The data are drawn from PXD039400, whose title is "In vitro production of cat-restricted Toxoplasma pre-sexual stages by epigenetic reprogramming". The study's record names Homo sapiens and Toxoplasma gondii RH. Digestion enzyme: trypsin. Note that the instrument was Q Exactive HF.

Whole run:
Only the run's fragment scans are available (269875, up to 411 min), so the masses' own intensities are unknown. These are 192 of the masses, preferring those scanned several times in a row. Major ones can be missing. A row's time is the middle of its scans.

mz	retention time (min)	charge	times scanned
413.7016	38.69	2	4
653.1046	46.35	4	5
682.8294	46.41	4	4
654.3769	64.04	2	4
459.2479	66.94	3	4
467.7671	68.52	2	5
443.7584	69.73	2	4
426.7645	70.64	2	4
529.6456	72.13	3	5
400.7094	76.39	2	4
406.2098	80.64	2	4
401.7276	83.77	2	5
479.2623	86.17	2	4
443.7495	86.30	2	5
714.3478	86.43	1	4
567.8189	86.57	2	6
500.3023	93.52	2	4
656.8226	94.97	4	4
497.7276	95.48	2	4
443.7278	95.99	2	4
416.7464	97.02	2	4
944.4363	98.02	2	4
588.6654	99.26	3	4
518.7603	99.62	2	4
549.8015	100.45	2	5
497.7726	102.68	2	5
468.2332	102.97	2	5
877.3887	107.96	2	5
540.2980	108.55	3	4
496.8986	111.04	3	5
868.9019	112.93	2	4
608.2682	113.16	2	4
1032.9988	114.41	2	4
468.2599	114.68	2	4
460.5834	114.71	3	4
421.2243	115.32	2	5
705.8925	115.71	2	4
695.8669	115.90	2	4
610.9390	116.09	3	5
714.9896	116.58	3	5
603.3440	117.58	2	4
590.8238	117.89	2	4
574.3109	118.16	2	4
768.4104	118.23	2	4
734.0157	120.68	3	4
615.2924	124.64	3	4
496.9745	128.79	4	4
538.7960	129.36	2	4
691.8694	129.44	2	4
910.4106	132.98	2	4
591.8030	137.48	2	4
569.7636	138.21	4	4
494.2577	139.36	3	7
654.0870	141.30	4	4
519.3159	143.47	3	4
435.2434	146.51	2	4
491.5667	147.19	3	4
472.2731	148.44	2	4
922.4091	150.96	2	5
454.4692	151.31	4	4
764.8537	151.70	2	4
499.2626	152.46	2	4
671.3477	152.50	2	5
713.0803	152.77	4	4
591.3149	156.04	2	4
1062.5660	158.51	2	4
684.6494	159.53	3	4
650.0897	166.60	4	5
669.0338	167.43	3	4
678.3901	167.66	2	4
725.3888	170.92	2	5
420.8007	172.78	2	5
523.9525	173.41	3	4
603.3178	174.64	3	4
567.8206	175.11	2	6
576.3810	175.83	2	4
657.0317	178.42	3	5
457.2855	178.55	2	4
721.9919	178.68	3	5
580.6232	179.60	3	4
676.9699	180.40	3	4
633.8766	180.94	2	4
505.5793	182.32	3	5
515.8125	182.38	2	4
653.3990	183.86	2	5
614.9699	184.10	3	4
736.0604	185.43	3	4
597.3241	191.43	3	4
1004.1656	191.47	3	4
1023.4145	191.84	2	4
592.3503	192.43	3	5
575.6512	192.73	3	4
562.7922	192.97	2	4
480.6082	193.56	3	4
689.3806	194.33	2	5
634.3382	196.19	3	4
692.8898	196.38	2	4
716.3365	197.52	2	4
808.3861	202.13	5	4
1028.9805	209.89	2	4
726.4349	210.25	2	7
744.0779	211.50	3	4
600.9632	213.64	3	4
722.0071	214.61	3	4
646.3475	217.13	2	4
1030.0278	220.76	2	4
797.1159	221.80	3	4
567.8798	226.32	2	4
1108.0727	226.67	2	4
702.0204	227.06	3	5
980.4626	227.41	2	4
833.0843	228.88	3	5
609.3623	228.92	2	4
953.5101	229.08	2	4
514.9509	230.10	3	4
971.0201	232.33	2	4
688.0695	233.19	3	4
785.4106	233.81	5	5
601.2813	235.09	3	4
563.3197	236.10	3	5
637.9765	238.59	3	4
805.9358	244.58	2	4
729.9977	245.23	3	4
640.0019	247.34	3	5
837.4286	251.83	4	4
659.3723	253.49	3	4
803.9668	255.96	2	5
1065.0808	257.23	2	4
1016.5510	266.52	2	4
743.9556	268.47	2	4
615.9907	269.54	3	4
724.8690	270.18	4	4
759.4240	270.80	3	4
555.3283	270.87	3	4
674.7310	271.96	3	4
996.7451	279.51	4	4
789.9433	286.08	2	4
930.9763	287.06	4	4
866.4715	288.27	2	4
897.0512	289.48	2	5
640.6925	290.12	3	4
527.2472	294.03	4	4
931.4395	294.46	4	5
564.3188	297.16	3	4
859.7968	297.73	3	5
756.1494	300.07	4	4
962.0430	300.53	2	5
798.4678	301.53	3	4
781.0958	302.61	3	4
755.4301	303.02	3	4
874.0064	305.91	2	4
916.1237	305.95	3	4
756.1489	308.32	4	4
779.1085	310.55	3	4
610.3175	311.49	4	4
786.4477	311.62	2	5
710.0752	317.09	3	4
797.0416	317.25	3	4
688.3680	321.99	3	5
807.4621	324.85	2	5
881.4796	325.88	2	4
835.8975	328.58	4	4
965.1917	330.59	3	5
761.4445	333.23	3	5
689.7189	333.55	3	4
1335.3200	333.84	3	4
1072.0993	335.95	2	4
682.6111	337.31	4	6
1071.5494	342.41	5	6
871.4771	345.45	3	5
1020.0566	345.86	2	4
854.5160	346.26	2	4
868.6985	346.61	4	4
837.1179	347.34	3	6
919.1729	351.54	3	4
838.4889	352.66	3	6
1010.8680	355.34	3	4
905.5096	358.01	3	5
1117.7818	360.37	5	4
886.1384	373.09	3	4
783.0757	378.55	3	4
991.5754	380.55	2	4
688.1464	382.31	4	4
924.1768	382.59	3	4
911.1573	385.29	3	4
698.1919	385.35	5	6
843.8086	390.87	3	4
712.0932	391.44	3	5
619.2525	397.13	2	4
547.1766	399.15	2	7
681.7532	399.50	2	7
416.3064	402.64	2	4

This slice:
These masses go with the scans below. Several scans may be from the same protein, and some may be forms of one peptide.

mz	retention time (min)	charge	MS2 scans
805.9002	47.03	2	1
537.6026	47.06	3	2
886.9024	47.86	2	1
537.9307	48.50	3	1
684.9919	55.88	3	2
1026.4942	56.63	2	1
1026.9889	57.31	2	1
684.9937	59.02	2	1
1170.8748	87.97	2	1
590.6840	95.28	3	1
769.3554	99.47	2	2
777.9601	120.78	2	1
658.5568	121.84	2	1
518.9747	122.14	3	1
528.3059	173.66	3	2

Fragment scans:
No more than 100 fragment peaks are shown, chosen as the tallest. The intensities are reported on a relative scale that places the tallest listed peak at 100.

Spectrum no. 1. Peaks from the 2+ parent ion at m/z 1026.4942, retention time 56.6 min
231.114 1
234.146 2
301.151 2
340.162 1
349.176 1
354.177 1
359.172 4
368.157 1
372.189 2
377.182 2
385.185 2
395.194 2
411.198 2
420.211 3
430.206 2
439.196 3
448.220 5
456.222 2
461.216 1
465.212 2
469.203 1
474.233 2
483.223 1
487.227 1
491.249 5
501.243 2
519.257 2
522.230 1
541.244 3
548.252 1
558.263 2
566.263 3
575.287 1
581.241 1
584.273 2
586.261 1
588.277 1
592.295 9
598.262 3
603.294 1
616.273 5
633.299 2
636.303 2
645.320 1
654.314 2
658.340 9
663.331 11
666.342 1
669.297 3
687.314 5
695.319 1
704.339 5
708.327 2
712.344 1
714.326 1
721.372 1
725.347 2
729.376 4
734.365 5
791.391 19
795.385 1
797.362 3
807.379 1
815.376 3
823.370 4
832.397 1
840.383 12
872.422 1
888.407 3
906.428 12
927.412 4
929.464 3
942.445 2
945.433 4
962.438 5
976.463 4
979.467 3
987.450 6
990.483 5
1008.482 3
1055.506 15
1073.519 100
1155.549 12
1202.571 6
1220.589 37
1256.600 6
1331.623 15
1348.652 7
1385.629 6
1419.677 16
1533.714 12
Peaks accounted for: y2 +SK 234.146, y3 +D 349.176, y4 +A 420.211, y5 +A 491.249, y6 +T 592.295, y7 +A 663.331, y8 +A 734.365, y9 +G 791.391, y11 +AN 976.463, y12 +P 1073.519, y13 +F 1220.589, y14 +Q 1348.652, y15 +A 1419.677, y16 +N 1533.714, b3 +FTQ 377.182, b4 +A 448.220, b5 +A 519.257, b6 +N 633.299, b7 +A 704.339, b8 +Q 832.397, b9 +F 979.467, y7-H2O 645.320, y10-NH3 888.407, y12-H2O 1055.506, y13-H2O 1202.571, y14-NH3 1331.623, b2-H2O 231.114, b3-H2O 359.172, b4-H2O 430.206, b5-H2O 501.243, b6-NH3 616.273, b7-NH3 687.314, b8-NH3 815.376, b9-NH3 962.438, internal-TQA 301.151, internal-PANG 340.162, internal-TQAA 372.189, internal-QAAN 385.185, internal-PANGA 411.198, internal-NAQF 461.216
Peptide call: FTQAANAQFPANGAATAADSK [99%]

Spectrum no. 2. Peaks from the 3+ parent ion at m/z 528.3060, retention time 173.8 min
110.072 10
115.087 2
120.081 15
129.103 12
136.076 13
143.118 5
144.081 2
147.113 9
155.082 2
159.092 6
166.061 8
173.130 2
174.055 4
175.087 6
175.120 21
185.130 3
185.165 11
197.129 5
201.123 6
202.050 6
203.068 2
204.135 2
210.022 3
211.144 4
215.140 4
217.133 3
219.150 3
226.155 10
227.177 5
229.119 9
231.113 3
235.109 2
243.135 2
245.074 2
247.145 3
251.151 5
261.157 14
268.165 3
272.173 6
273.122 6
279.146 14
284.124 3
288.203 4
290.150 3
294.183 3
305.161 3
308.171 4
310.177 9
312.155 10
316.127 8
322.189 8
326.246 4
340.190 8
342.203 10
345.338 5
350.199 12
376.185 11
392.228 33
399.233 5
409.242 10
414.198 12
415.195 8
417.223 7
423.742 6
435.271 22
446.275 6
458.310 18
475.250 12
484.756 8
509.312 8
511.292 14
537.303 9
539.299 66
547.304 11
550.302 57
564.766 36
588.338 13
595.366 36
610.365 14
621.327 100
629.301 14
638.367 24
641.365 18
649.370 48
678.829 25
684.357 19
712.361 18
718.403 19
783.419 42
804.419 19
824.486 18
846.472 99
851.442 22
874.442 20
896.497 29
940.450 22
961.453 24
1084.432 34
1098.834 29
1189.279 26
Peaks accounted for: y1 +K 147.113, y2 +Y 310.177, y3 +V 409.242, y5 +PD 621.327, y7 +PK 846.472, y7++ 423.742, b1 +[Formyl]-H 166.061, b2 +I 279.146, b3 +L 392.228, b4 +F 539.299, b5 +V 638.367, y1-H2O 129.103, a2 251.151, internal-PDV 312.155, internal-PKPDV 537.303, imm H 110.072, imm F 120.081, imm Y 136.076
Peptide call: [Formyl]-HILFVVPKPDVYK [90%]

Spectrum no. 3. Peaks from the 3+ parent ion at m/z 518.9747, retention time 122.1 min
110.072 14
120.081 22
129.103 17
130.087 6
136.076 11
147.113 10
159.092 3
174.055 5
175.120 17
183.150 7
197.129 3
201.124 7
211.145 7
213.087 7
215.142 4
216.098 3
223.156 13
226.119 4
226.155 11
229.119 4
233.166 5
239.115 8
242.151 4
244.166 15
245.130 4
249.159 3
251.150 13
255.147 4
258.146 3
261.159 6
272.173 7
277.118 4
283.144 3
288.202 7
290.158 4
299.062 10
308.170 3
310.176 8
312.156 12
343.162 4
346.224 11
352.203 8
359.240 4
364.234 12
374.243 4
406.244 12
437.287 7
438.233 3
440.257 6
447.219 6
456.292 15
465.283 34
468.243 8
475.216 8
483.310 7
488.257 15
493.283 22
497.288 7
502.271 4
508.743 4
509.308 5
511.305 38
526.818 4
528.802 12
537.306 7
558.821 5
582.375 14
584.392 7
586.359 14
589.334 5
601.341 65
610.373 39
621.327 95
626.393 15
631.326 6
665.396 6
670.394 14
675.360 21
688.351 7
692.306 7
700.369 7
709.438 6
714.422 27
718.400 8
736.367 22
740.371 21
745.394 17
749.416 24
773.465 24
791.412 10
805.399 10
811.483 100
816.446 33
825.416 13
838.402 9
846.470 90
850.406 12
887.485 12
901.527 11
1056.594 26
Against scan 2, this peptide measures about 27.99 Da lighter. Shared peaks include that scan's y1, y2, y5 and y7. Shifted by that mass: scan 2's b2 to 251.150, b3 to 364.234, b4 to 511.305, b5 to 610.373.
Peaks accounted for: y1 +K 147.113, y2 +Y 310.176, y5 +PDV 621.327, y6 +K 749.416, y7 +P 846.470, b2 +HI 251.150, b3 +L 364.234, b4 +F 511.305, b5 +V 610.373, b6 +V 709.438, y1-H2O 129.103, y1-NH3 130.087, b3-H2O 346.224, a2 223.156, a4 483.310, a5 582.375, internal-PDV 312.156, internal-ILF 374.243, internal-PKPD 438.233, internal-PDVY 475.216, internal-PKPDV 537.306, internal-PKPDVY 700.369, imm H 110.072, imm F 120.081, imm Y 136.076
Peptide call: HILFVVPKPDVYK [99%]

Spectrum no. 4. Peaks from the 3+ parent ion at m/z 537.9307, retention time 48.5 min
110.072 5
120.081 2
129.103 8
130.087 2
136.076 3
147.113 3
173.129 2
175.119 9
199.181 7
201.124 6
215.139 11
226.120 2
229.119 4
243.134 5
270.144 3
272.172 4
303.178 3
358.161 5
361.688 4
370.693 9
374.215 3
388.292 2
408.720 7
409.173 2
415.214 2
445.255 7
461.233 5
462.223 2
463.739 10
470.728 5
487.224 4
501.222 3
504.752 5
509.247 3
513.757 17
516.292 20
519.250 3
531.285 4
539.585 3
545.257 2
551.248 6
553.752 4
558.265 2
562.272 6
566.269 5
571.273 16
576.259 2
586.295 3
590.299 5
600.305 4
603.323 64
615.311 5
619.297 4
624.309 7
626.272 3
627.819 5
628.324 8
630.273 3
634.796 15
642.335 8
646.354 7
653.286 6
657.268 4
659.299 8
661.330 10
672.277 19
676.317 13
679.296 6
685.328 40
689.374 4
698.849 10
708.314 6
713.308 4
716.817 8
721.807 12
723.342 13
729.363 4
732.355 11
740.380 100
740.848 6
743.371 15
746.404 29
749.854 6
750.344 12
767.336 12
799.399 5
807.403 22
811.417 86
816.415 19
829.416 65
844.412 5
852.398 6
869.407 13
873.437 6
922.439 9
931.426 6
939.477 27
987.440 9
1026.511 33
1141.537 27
Peaks accounted for: y1 +R 175.119, y2 +Q 303.178, y3 +A 374.215, y4 +A 445.255, y5 +A 516.292, y6 +S 603.323, y7 +H 740.380, y7++ 370.693, y8 +A 811.417, y9 +Q 939.477, y10 +S 1026.511, y10++ 513.757, y11 +N[Deamidated] 1141.537, y11++ 571.273, y12++ +L 627.819, y13++ +D 685.328, y14++ +E 749.854, b2 +IE 243.134, b3 +D 358.161, y6-NH3 586.295, y7-H2O++ 361.688, y9-H2O++ 461.233, y10-H2O++ 504.752, y11-H2O++ 562.272, y12-NH3++ 619.297, y13-H2O++ 676.317, y14-H2O++ 740.848, a2 215.139, internal-DL-CO 201.124, internal-DL 229.119, imm H 110.072
Peptide call: IEDLN[Deamidated]SQAHSAAAQR [99%]

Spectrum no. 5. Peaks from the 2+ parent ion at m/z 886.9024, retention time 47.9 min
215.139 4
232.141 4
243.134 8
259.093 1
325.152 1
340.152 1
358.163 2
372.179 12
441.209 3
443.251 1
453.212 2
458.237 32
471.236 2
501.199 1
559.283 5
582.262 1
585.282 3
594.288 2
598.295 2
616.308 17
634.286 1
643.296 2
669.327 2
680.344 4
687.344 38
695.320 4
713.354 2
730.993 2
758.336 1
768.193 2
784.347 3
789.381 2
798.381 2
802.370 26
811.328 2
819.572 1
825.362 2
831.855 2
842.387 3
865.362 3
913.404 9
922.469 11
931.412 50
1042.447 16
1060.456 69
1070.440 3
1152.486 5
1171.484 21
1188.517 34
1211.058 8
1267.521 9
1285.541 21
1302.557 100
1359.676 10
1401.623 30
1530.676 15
Peaks accounted for: y2 +GR 232.141, y4 +PE 458.237, y5 +T 559.283, y6 +G 616.308, y7 +A 687.344, y8 +D 802.370, y9 +E 931.412, y10 +E 1060.456, y11 +Q 1188.517, y12 +N 1302.557, y13 +V 1401.623, y14 +E 1530.676, b2 +LE 243.134, b3 +E 372.179, b5 +VN 585.282, b6 +Q 713.354, b7 +E 842.387, y4-NH3 441.209, y6-H2O 598.295, y7-H2O 669.327, y9-H2O 913.404, y10-H2O 1042.447, y11-NH3 1171.484, y12-NH3 1285.541, b7-NH3 825.362, a2 215.139, internal-EE 259.093, internal-EEV-H2O 340.152, internal-EEV 358.163, internal-NQEE 501.199
Peptide call: LEEVNQEEDAGTPEGR [99%]

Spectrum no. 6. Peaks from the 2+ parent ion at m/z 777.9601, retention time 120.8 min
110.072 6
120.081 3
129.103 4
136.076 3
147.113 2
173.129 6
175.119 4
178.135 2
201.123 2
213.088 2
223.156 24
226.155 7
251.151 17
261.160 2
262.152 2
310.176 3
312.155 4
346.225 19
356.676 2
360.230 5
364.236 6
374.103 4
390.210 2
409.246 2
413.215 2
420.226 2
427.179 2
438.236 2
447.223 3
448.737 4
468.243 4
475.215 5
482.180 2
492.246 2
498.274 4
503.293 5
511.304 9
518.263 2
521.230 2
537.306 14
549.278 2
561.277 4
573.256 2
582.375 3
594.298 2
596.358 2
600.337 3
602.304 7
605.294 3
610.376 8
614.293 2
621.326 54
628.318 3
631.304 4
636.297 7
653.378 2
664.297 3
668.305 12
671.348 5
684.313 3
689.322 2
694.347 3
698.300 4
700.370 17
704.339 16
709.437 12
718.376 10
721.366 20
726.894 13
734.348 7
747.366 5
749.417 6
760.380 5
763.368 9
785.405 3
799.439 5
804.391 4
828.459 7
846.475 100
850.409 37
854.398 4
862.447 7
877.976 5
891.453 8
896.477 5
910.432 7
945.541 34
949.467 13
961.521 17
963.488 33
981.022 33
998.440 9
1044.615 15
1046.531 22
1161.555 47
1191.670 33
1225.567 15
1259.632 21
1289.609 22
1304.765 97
The same neutral mass as scan 3, at another charge. Recurring here: scan 3's b4, b5, b6, y1, y2, y5, y6 and y7.
Peaks accounted for: y1 +K 147.113, y2 +Y 310.176, y3 +V 409.246, y5 +PD 621.326, y6 +K 749.417, y7 +P 846.475, y8 +V 945.541, y9 +V 1044.615, y10 +F 1191.670, y11 +L 1304.765, b2 +HI 251.151, b3 +L 364.236, b4 +F 511.304, b5 +V 610.376, b6 +V 709.437, y1-H2O 129.103, y7-H2O 828.459, b3-H2O 346.225, a2 223.156, a5 582.375, internal-PD 213.088, internal-PK 226.155, internal-LF 261.160, internal-PDV 312.155, internal-LFV 360.230, internal-PKPD 438.236, internal-PKPDV 537.306, internal-PKPDVY 700.370, imm H 110.072, imm F 120.081, imm Y 136.076
Peptide call: HILFVVPKPDVYK [99%]

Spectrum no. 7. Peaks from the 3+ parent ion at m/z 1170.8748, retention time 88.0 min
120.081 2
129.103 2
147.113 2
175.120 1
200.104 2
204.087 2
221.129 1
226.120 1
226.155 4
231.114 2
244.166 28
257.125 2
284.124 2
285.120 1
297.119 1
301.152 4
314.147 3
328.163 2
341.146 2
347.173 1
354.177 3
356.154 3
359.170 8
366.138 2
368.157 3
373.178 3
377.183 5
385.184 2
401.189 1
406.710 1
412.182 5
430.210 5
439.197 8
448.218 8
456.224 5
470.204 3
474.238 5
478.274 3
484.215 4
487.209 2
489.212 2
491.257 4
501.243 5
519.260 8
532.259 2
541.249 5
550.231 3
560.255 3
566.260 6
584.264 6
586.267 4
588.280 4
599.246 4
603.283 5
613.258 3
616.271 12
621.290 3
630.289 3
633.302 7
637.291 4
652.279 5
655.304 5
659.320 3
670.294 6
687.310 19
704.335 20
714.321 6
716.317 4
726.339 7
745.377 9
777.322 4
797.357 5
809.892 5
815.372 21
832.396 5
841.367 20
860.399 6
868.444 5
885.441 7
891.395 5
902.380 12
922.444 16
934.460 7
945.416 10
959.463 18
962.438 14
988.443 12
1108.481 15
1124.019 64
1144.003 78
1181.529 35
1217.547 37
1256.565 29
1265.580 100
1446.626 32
Peaks accounted for: y1 +K 147.113, y2 +P 244.166, y7 745.377, y8 +D 860.399, y9 +V 959.463, y23++ 1124.019, y24++ +N[Deamidated] 1181.529, y26++ +PA 1265.580, b3 +FTQ 377.183, b4 +A 448.218, b5 +A 519.260, b6 +N 633.302, b7 +A 704.335, b8 +Q 832.396, y1-H2O 129.103, y2-H2O 226.155, y12-H2O 1256.565, b2-H2O 231.114, b3-H2O 359.170, b4-H2O 430.210, b5-H2O 501.243, b6-NH3 616.271, b7-NH3 687.310, b8-NH3 815.372, b9-NH3 962.438, a2 221.129, internal-QA 200.104, internal-AAN 257.125, internal-PAN[Deamidated] 284.124, internal-TQA 301.152, internal-NAQ 314.147, internal-AANA 328.163, internal-PAN[Deamidated]G 341.146, internal-AQF 347.173, internal-QAAN 385.184, internal-PAN[Deamidated]GA 412.182, imm F 120.081
Peptide call: FTQAANAQFPAN[Deamidated]GAATAADSKEAEGEVDETGVDPK at M+2 [90%]

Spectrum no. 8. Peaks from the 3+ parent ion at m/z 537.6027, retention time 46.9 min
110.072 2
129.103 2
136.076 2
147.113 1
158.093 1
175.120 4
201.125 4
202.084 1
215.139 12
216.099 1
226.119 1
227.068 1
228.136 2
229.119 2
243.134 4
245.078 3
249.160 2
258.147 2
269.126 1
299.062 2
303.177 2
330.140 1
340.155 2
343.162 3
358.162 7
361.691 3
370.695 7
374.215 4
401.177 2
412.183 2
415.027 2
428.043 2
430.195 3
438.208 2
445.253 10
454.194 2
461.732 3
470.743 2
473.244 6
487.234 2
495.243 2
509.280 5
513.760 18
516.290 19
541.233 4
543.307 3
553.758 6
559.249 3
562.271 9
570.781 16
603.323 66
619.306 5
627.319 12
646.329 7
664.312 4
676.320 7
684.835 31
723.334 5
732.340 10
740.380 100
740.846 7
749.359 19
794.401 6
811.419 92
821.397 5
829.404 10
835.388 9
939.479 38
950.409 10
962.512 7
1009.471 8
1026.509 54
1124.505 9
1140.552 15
Against scan 4, the neutral mass is about 0.98 Da lighter. The peaks in common include scan 4's y5, y6, y7, y7++, y8, y9, y10 and y10++. Shifted by that mass, divided by the ion's charge: that scan's y11 to 1140.552, y11++ to 570.781, y12++ to 627.319, y13++ to 684.835, y14++ to 749.359.
Peaks accounted for: y1 +R 175.120, y2 +Q 303.177, y3 +A 374.215, y4 +A 445.253, y5 +A 516.290, y6 +S 603.323, y7 +H 740.380, y7++ 370.695, y8 +A 811.419, y9 +Q 939.479, y10 +S 1026.509, y10++ 513.760, y11 +N 1140.552, y11++ 570.781, y12++ +L 627.319, y13++ +D 684.835, y14++ +E 749.359, b2 +IE 243.134, b3 +D 358.162, y1-NH3 158.093, y7-H2O++ 361.691, y9-NH3++ 461.732, y11-NH3++ 562.271, y13-NH3++ 676.320, y14-NH3++ 740.846, b3-H2O 340.155, a2 215.139, internal-DL-CO 201.125, internal-NS 202.084, internal-SQ 216.099, internal-ED-H2O 227.068, internal-LN 228.136, internal-DL 229.119, internal-ED 245.078, internal-NSQ 330.140, internal-DLN 343.162, internal-NSQA 401.177, internal-DLNS 430.195, imm H 110.072
Peptide call: IEDLNSQAHSAAAQR [99%]

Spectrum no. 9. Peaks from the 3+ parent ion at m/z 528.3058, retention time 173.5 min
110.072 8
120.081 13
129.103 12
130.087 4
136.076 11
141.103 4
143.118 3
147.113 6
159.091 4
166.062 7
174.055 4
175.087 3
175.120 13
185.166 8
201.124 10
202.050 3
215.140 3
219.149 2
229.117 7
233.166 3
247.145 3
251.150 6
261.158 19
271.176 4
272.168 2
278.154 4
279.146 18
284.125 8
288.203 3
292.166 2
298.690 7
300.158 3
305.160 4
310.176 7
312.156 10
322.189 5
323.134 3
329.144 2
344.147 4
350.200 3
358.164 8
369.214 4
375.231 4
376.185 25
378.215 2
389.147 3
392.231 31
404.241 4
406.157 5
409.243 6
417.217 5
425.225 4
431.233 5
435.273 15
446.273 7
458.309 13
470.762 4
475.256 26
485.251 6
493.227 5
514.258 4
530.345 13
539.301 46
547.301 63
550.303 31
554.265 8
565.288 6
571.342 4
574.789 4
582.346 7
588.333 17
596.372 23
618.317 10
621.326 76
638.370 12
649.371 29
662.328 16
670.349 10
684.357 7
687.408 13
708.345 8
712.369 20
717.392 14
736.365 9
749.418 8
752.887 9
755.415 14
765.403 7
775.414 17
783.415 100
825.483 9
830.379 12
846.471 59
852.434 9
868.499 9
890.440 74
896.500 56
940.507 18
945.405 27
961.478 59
Same precursor as scan 2 and at about the same time. Recurring here: that scan's b3, b4, b5, y1, y2, y3, y5 and y7.
Peaks accounted for: y1 +K 147.113, y2 +Y 310.176, y3 +V 409.243, y5 +PD 621.326, y6 +K 749.418, y7 +P 846.471, b1 +[Formyl]-H 166.062, b2 +I 279.146, b3 +L 392.231, b4 +F 539.301, b5 +V 638.370, b6++ +V 369.214, y1-H2O 129.103, y1-NH3 130.087, y2-H2O 292.166, a2 251.150, internal-PDV 312.156, imm H 110.072, imm F 120.081, imm Y 136.076
Peptide call: [Formyl]-HILFVVPKPDVYK [90%]

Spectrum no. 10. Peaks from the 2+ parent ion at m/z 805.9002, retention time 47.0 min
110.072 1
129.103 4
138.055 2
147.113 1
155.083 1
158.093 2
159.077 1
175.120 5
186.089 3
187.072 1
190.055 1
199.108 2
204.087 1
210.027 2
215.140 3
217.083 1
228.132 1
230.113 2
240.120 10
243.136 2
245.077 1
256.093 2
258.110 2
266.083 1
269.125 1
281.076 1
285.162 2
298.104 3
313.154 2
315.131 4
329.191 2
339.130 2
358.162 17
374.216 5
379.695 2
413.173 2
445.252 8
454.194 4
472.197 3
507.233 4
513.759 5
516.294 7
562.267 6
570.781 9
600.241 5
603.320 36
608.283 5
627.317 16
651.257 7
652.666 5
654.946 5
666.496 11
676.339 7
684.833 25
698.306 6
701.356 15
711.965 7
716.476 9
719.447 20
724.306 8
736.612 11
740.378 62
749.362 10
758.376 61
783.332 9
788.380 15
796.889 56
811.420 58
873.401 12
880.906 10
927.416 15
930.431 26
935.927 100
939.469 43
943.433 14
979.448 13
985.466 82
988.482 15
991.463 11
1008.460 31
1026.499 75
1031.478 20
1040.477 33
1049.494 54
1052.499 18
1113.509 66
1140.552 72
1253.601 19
The same neutral mass as scan 8, in a different charge state and at about the same time. The peaks in common include scan 8's y9, y10, y10++, y11, y11++, y12++, y13++ and y14++.
Peaks accounted for: y1 +R 175.120, y3 +AQ 374.216, y4 +A 445.252, y5 +A 516.294, y6 +S 603.320, y7 +H 740.378, y8 +A 811.420, y9 +Q 939.469, y10 +S 1026.499, y10++ 513.759, y11 +N 1140.552, y11++ 570.781, y12++ +L 627.317, y13++ +D 684.833, y14++ +E 749.362, b2 +IE 243.136, b3 +D 358.162, b9 1008.460, y1-NH3 158.093, y11-NH3++ 562.267, b9-NH3 991.463, a2 215.140, precursor-H2O++ 796.889, internal-SA 159.077, internal-ED-CO 217.083, internal-LN 228.132, internal-SAA 230.113, internal-ED 245.077, imm H 110.072
Peptide call: IEDLNSQAHSAAAQR [99%]

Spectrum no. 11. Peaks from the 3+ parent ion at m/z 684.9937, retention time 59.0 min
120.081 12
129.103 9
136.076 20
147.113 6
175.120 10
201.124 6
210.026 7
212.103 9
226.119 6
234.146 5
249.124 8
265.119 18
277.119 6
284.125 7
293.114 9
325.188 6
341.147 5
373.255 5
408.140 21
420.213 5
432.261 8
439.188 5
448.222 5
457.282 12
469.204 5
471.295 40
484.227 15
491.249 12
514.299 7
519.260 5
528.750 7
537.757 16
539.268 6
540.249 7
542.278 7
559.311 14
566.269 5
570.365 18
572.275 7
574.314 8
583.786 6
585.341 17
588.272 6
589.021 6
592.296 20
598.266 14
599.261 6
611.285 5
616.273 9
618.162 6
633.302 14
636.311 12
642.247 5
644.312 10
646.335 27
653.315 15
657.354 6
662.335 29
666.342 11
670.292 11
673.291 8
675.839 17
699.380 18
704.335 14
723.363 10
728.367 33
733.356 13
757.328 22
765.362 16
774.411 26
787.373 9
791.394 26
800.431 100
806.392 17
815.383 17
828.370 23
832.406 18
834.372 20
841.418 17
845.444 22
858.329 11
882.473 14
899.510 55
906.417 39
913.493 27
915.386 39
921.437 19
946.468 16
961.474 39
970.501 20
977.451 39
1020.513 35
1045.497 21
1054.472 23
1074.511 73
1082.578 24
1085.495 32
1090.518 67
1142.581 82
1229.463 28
Against scan 1, this peptide measures about 0.99 Da heavier. Recurring here: that scan's b6, b7, b8, y2, y4, y5, y6 and y9. Moved by the same mass: that scan's y11 to 977.451, y12 to 1074.511.
Peaks accounted for: y1 +K 147.113, y2 +S 234.146, y4 +AD 420.213, y5 +A 491.249, y6 +T 592.296, y9 +GAA 791.394, y10 +N[Deamidated] 906.417, y11 +A 977.451, y12 +P 1074.511, y12++ 537.757, y13++ +F 611.285, b2 +FT 249.124, b4 +QA 448.222, b5 +A 519.260, b6 +N 633.302, b7 +A 704.335, b8 +Q 832.406, y1-H2O 129.103, y12-H2O++ 528.750, b6-NH3 616.273, b8-NH3 815.383, internal-PAN[Deamidated] 284.125, internal-PAN[Deamidated]G 341.147, imm F 120.081
Peptide call: FTQAANAQFPAN[Deamidated]GAATAADSK [99%]

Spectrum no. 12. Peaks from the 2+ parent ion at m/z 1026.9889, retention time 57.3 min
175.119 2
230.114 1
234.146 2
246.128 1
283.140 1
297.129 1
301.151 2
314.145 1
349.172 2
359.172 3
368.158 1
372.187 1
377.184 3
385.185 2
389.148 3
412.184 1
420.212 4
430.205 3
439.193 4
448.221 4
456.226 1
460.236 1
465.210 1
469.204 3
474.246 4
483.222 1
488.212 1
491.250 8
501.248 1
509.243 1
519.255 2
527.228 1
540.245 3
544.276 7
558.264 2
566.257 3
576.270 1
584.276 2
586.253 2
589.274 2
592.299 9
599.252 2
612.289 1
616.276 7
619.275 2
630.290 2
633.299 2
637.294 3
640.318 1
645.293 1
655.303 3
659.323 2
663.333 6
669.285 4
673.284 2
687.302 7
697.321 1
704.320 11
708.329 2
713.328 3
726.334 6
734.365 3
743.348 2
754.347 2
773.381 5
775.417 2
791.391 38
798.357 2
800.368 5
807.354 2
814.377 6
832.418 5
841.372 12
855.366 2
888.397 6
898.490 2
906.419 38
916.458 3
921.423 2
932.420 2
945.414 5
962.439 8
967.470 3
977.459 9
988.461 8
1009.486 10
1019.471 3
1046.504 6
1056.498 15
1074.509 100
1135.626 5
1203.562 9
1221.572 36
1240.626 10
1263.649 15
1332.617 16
The same neutral mass as scan 11, at another charge, but 2 min earlier. The peaks in common include that scan's y2, y4, y5, y6, y9, y10, y11 and y12.
Peaks accounted for: y2 +SK 234.146, y3 +D 349.172, y4 +A 420.212, y5 +A 491.250, y6 +T 592.299, y7 +A 663.333, y8 +A 734.365, y9 +G 791.391, y10 +N[Deamidated] 906.419, y11 +A 977.459, y12 +P 1074.509, y13 +F 1221.572, b3 +FTQ 377.184, b4 +A 448.221, b5 +A 519.255, b6 +N 633.299, y9-H2O 773.381, y10-H2O 888.397, y12-H2O 1056.498, y13-H2O 1203.562, y14-NH3 1332.617, b3-H2O 359.172, b4-H2O 430.205, b5-H2O 501.248, b6-NH3 616.276, b7-NH3 687.302, b8-H2O 814.377, b9-NH3 962.439, internal-TQ 230.114, internal-TQA-H2O 283.140, internal-TQA 301.151, internal-NAQ 314.145, internal-TQAA 372.187, internal-QAAN 385.185, internal-PAN[Deamidated]GA 412.184, internal-PAN[Deamidated]GAA 483.222
Peptide call: FTQAANAQFPAN[Deamidated]GAATAADSK [99%]

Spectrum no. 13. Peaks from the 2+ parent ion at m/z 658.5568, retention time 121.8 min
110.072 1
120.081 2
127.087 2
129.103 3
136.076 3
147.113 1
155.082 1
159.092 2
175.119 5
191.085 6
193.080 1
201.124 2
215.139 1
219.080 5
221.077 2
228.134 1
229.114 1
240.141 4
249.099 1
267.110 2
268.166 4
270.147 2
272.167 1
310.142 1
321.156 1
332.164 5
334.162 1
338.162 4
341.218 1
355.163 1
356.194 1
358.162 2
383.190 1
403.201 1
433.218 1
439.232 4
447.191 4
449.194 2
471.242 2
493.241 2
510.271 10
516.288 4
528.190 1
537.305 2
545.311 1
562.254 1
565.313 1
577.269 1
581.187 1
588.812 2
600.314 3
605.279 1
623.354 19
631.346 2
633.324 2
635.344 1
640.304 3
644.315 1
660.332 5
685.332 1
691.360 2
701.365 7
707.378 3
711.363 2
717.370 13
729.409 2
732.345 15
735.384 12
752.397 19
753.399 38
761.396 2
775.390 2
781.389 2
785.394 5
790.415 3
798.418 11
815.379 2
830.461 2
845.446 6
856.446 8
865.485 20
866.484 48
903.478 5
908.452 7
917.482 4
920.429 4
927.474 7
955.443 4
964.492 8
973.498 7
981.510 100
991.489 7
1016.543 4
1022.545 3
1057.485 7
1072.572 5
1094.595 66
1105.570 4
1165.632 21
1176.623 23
Peaks accounted for: none
Peptide call: unidentified

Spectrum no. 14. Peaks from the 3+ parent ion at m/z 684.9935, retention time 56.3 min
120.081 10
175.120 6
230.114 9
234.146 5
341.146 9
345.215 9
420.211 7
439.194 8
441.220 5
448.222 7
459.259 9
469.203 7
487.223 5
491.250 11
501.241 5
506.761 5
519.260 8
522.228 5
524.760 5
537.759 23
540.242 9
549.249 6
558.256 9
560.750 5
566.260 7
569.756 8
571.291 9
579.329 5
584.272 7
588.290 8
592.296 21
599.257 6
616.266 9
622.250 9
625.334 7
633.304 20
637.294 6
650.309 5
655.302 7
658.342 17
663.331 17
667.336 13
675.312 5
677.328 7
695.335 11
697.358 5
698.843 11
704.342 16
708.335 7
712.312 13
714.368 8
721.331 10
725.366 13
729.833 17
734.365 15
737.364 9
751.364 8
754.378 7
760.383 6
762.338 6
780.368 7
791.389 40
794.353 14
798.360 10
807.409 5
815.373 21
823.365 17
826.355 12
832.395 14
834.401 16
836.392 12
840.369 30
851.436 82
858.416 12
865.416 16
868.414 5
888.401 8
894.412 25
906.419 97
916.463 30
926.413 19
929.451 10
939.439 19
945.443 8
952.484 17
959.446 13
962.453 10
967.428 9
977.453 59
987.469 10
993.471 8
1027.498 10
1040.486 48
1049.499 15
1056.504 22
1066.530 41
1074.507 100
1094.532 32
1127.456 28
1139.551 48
The same precursor as scan 11, but 3 min earlier. Recurring here: that scan's y4, y5, y6, y9, y10, y11, y12 and y12++.
Peaks accounted for: y2 +SK 234.146, y4 +AD 420.211, y5 +A 491.250, y6 +T 592.296, y7 +A 663.331, y8 +A 734.365, y9 +G 791.389, y10 +N[Deamidated] 906.419, y11 +A 977.453, y12 +P 1074.507, y12++ 537.759, y14++ +QF 675.312, b4 448.222, b5 +A 519.260, b6 +N 633.304, b7 +A 704.342, b8 +Q 832.395, y10-H2O 888.401, y11-H2O 959.446, y12-H2O 1056.504, y19-NH3++ 894.412, b5-H2O 501.241, b6-NH3 616.266, b8-NH3 815.373, b9-NH3 962.453, internal-PAN[Deamidated]G 341.146, imm F 120.081
Peptide call: FTQAANAQFPAN[Deamidated]GAATAADSK [99%]

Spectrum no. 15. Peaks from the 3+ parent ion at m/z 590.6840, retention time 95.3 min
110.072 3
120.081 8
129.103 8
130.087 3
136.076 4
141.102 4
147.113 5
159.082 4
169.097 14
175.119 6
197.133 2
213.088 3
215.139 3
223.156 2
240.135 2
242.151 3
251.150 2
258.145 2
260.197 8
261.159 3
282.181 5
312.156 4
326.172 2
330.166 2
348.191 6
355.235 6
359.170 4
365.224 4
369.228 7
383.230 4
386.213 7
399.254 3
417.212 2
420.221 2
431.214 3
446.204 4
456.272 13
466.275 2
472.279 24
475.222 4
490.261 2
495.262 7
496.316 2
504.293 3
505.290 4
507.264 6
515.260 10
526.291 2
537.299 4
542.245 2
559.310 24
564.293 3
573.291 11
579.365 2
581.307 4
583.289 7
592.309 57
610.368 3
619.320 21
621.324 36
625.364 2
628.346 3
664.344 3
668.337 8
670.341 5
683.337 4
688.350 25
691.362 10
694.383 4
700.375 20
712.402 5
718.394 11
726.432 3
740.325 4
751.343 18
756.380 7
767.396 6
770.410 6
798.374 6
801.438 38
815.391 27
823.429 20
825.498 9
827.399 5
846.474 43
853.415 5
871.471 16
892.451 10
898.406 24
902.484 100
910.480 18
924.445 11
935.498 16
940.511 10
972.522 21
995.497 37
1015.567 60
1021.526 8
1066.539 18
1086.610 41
Relative to scan 6, this peptide measures about 215.12 Da heavier. The peaks in common include scan 6's y1, y5 and y7. Moved by the same mass: that scan's b2 to 466.275 (b4 here), b3 to 579.365 (b5 here), b4 to 726.432 (b6 here), b5 to 825.498 (b7 here).
Peaks accounted for: y1 +K 147.113, y5 621.324, y7 +PK 846.474, b4 466.275, b5 +L 579.365, b6 +F 726.432, b7 +V 825.498, y1-H2O 129.103, y1-NH3 130.087, imm H 110.072, imm F 120.081, imm Y 136.076
Peptide call: SKHILFVVPKPDVYK [90%]

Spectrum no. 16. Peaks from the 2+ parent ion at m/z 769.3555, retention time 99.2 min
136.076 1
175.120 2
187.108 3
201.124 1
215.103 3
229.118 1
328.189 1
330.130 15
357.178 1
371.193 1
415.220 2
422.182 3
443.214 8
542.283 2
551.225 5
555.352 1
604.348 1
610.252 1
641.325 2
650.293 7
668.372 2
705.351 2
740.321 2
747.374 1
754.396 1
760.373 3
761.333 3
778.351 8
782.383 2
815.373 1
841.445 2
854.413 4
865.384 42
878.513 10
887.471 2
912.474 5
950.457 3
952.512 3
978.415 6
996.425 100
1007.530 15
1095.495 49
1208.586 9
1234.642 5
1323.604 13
Peaks accounted for: y1 +R 175.120, y3 +C[Carbamidomethyl]S 422.182, y4 +E 551.225, y5 +V 650.293, y6 +Q 778.351, y7 +S 865.384, y8 +M 996.425, y9 +V 1095.495, y10 +L 1208.586, y11 +D 1323.604, b2 +DV 215.103, b3 +D 330.130, b4 +L 443.214, b5 +V 542.283, y6-NH3 761.333, y8-H2O 978.415, a2 187.108, a4 415.220, internal-DL-CO 201.124, internal-DL 229.118, internal-VDL 328.189, internal-QVE 357.178
Peptide call: DVDLVMSQVEC[Carbamidomethyl]SR [99%]

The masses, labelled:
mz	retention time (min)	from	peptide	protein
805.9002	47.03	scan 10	IEDLNSQAHSAAAQR	NAC domain-containing protein (A0A125YY49)
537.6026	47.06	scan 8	IEDLNSQAHSAAAQR	NAC domain-containing protein (A0A125YY49)
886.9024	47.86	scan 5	LEEVNQEEDAGTPEGR	NAC domain-containing protein (A0A125YY49)
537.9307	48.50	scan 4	IEDLN[Deamidated]SQAHSAAAQR	NAC domain-containing protein (A0A125YY49)
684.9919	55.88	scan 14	FTQAANAQFPAN[Deamidated]GAATAADSK	NAC domain-containing protein (A0A125YY49)
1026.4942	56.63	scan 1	FTQAANAQFPANGAATAADSK	NAC domain-containing protein (A0A125YY49)
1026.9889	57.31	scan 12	FTQAANAQFPAN[Deamidated]GAATAADSK	NAC domain-containing protein (A0A125YY49)
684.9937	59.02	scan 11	FTQAANAQFPAN[Deamidated]GAATAADSK	NAC domain-containing protein (A0A125YY49)
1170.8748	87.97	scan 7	FTQAANAQFPAN[Deamidated]GAATAADSKEAEGEVDETGVDPK at M+2	NAC domain-containing protein (A0A125YY49)
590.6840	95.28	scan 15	SKHILFVVPKPDVYK	NAC domain-containing protein (A0A125YY49)
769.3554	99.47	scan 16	DVDLVMSQVEC[Carbamidomethyl]SR	NAC domain-containing protein (A0A125YY49)
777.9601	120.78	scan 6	HILFVVPKPDVYK	NAC domain-containing protein (A0A125YY49)
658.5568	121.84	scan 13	no label	-
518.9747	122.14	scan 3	HILFVVPKPDVYK	NAC domain-containing protein (A0A125YY49)
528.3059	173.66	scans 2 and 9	[Formyl]-HILFVVPKPDVYK	NAC domain-containing protein (A0A125YY49)

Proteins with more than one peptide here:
- Scans 1, 2, 3, 4, 5, 6, 7, 8, 9, 10, 11, 12, 14, 15 and 16: 7 peptides of NAC domain-containing protein (BN1205_043715, A0A125YY49, Toxoplasma gondii). These scans cover residues 26-41, 74-88 and 103-165 of its 189 residues.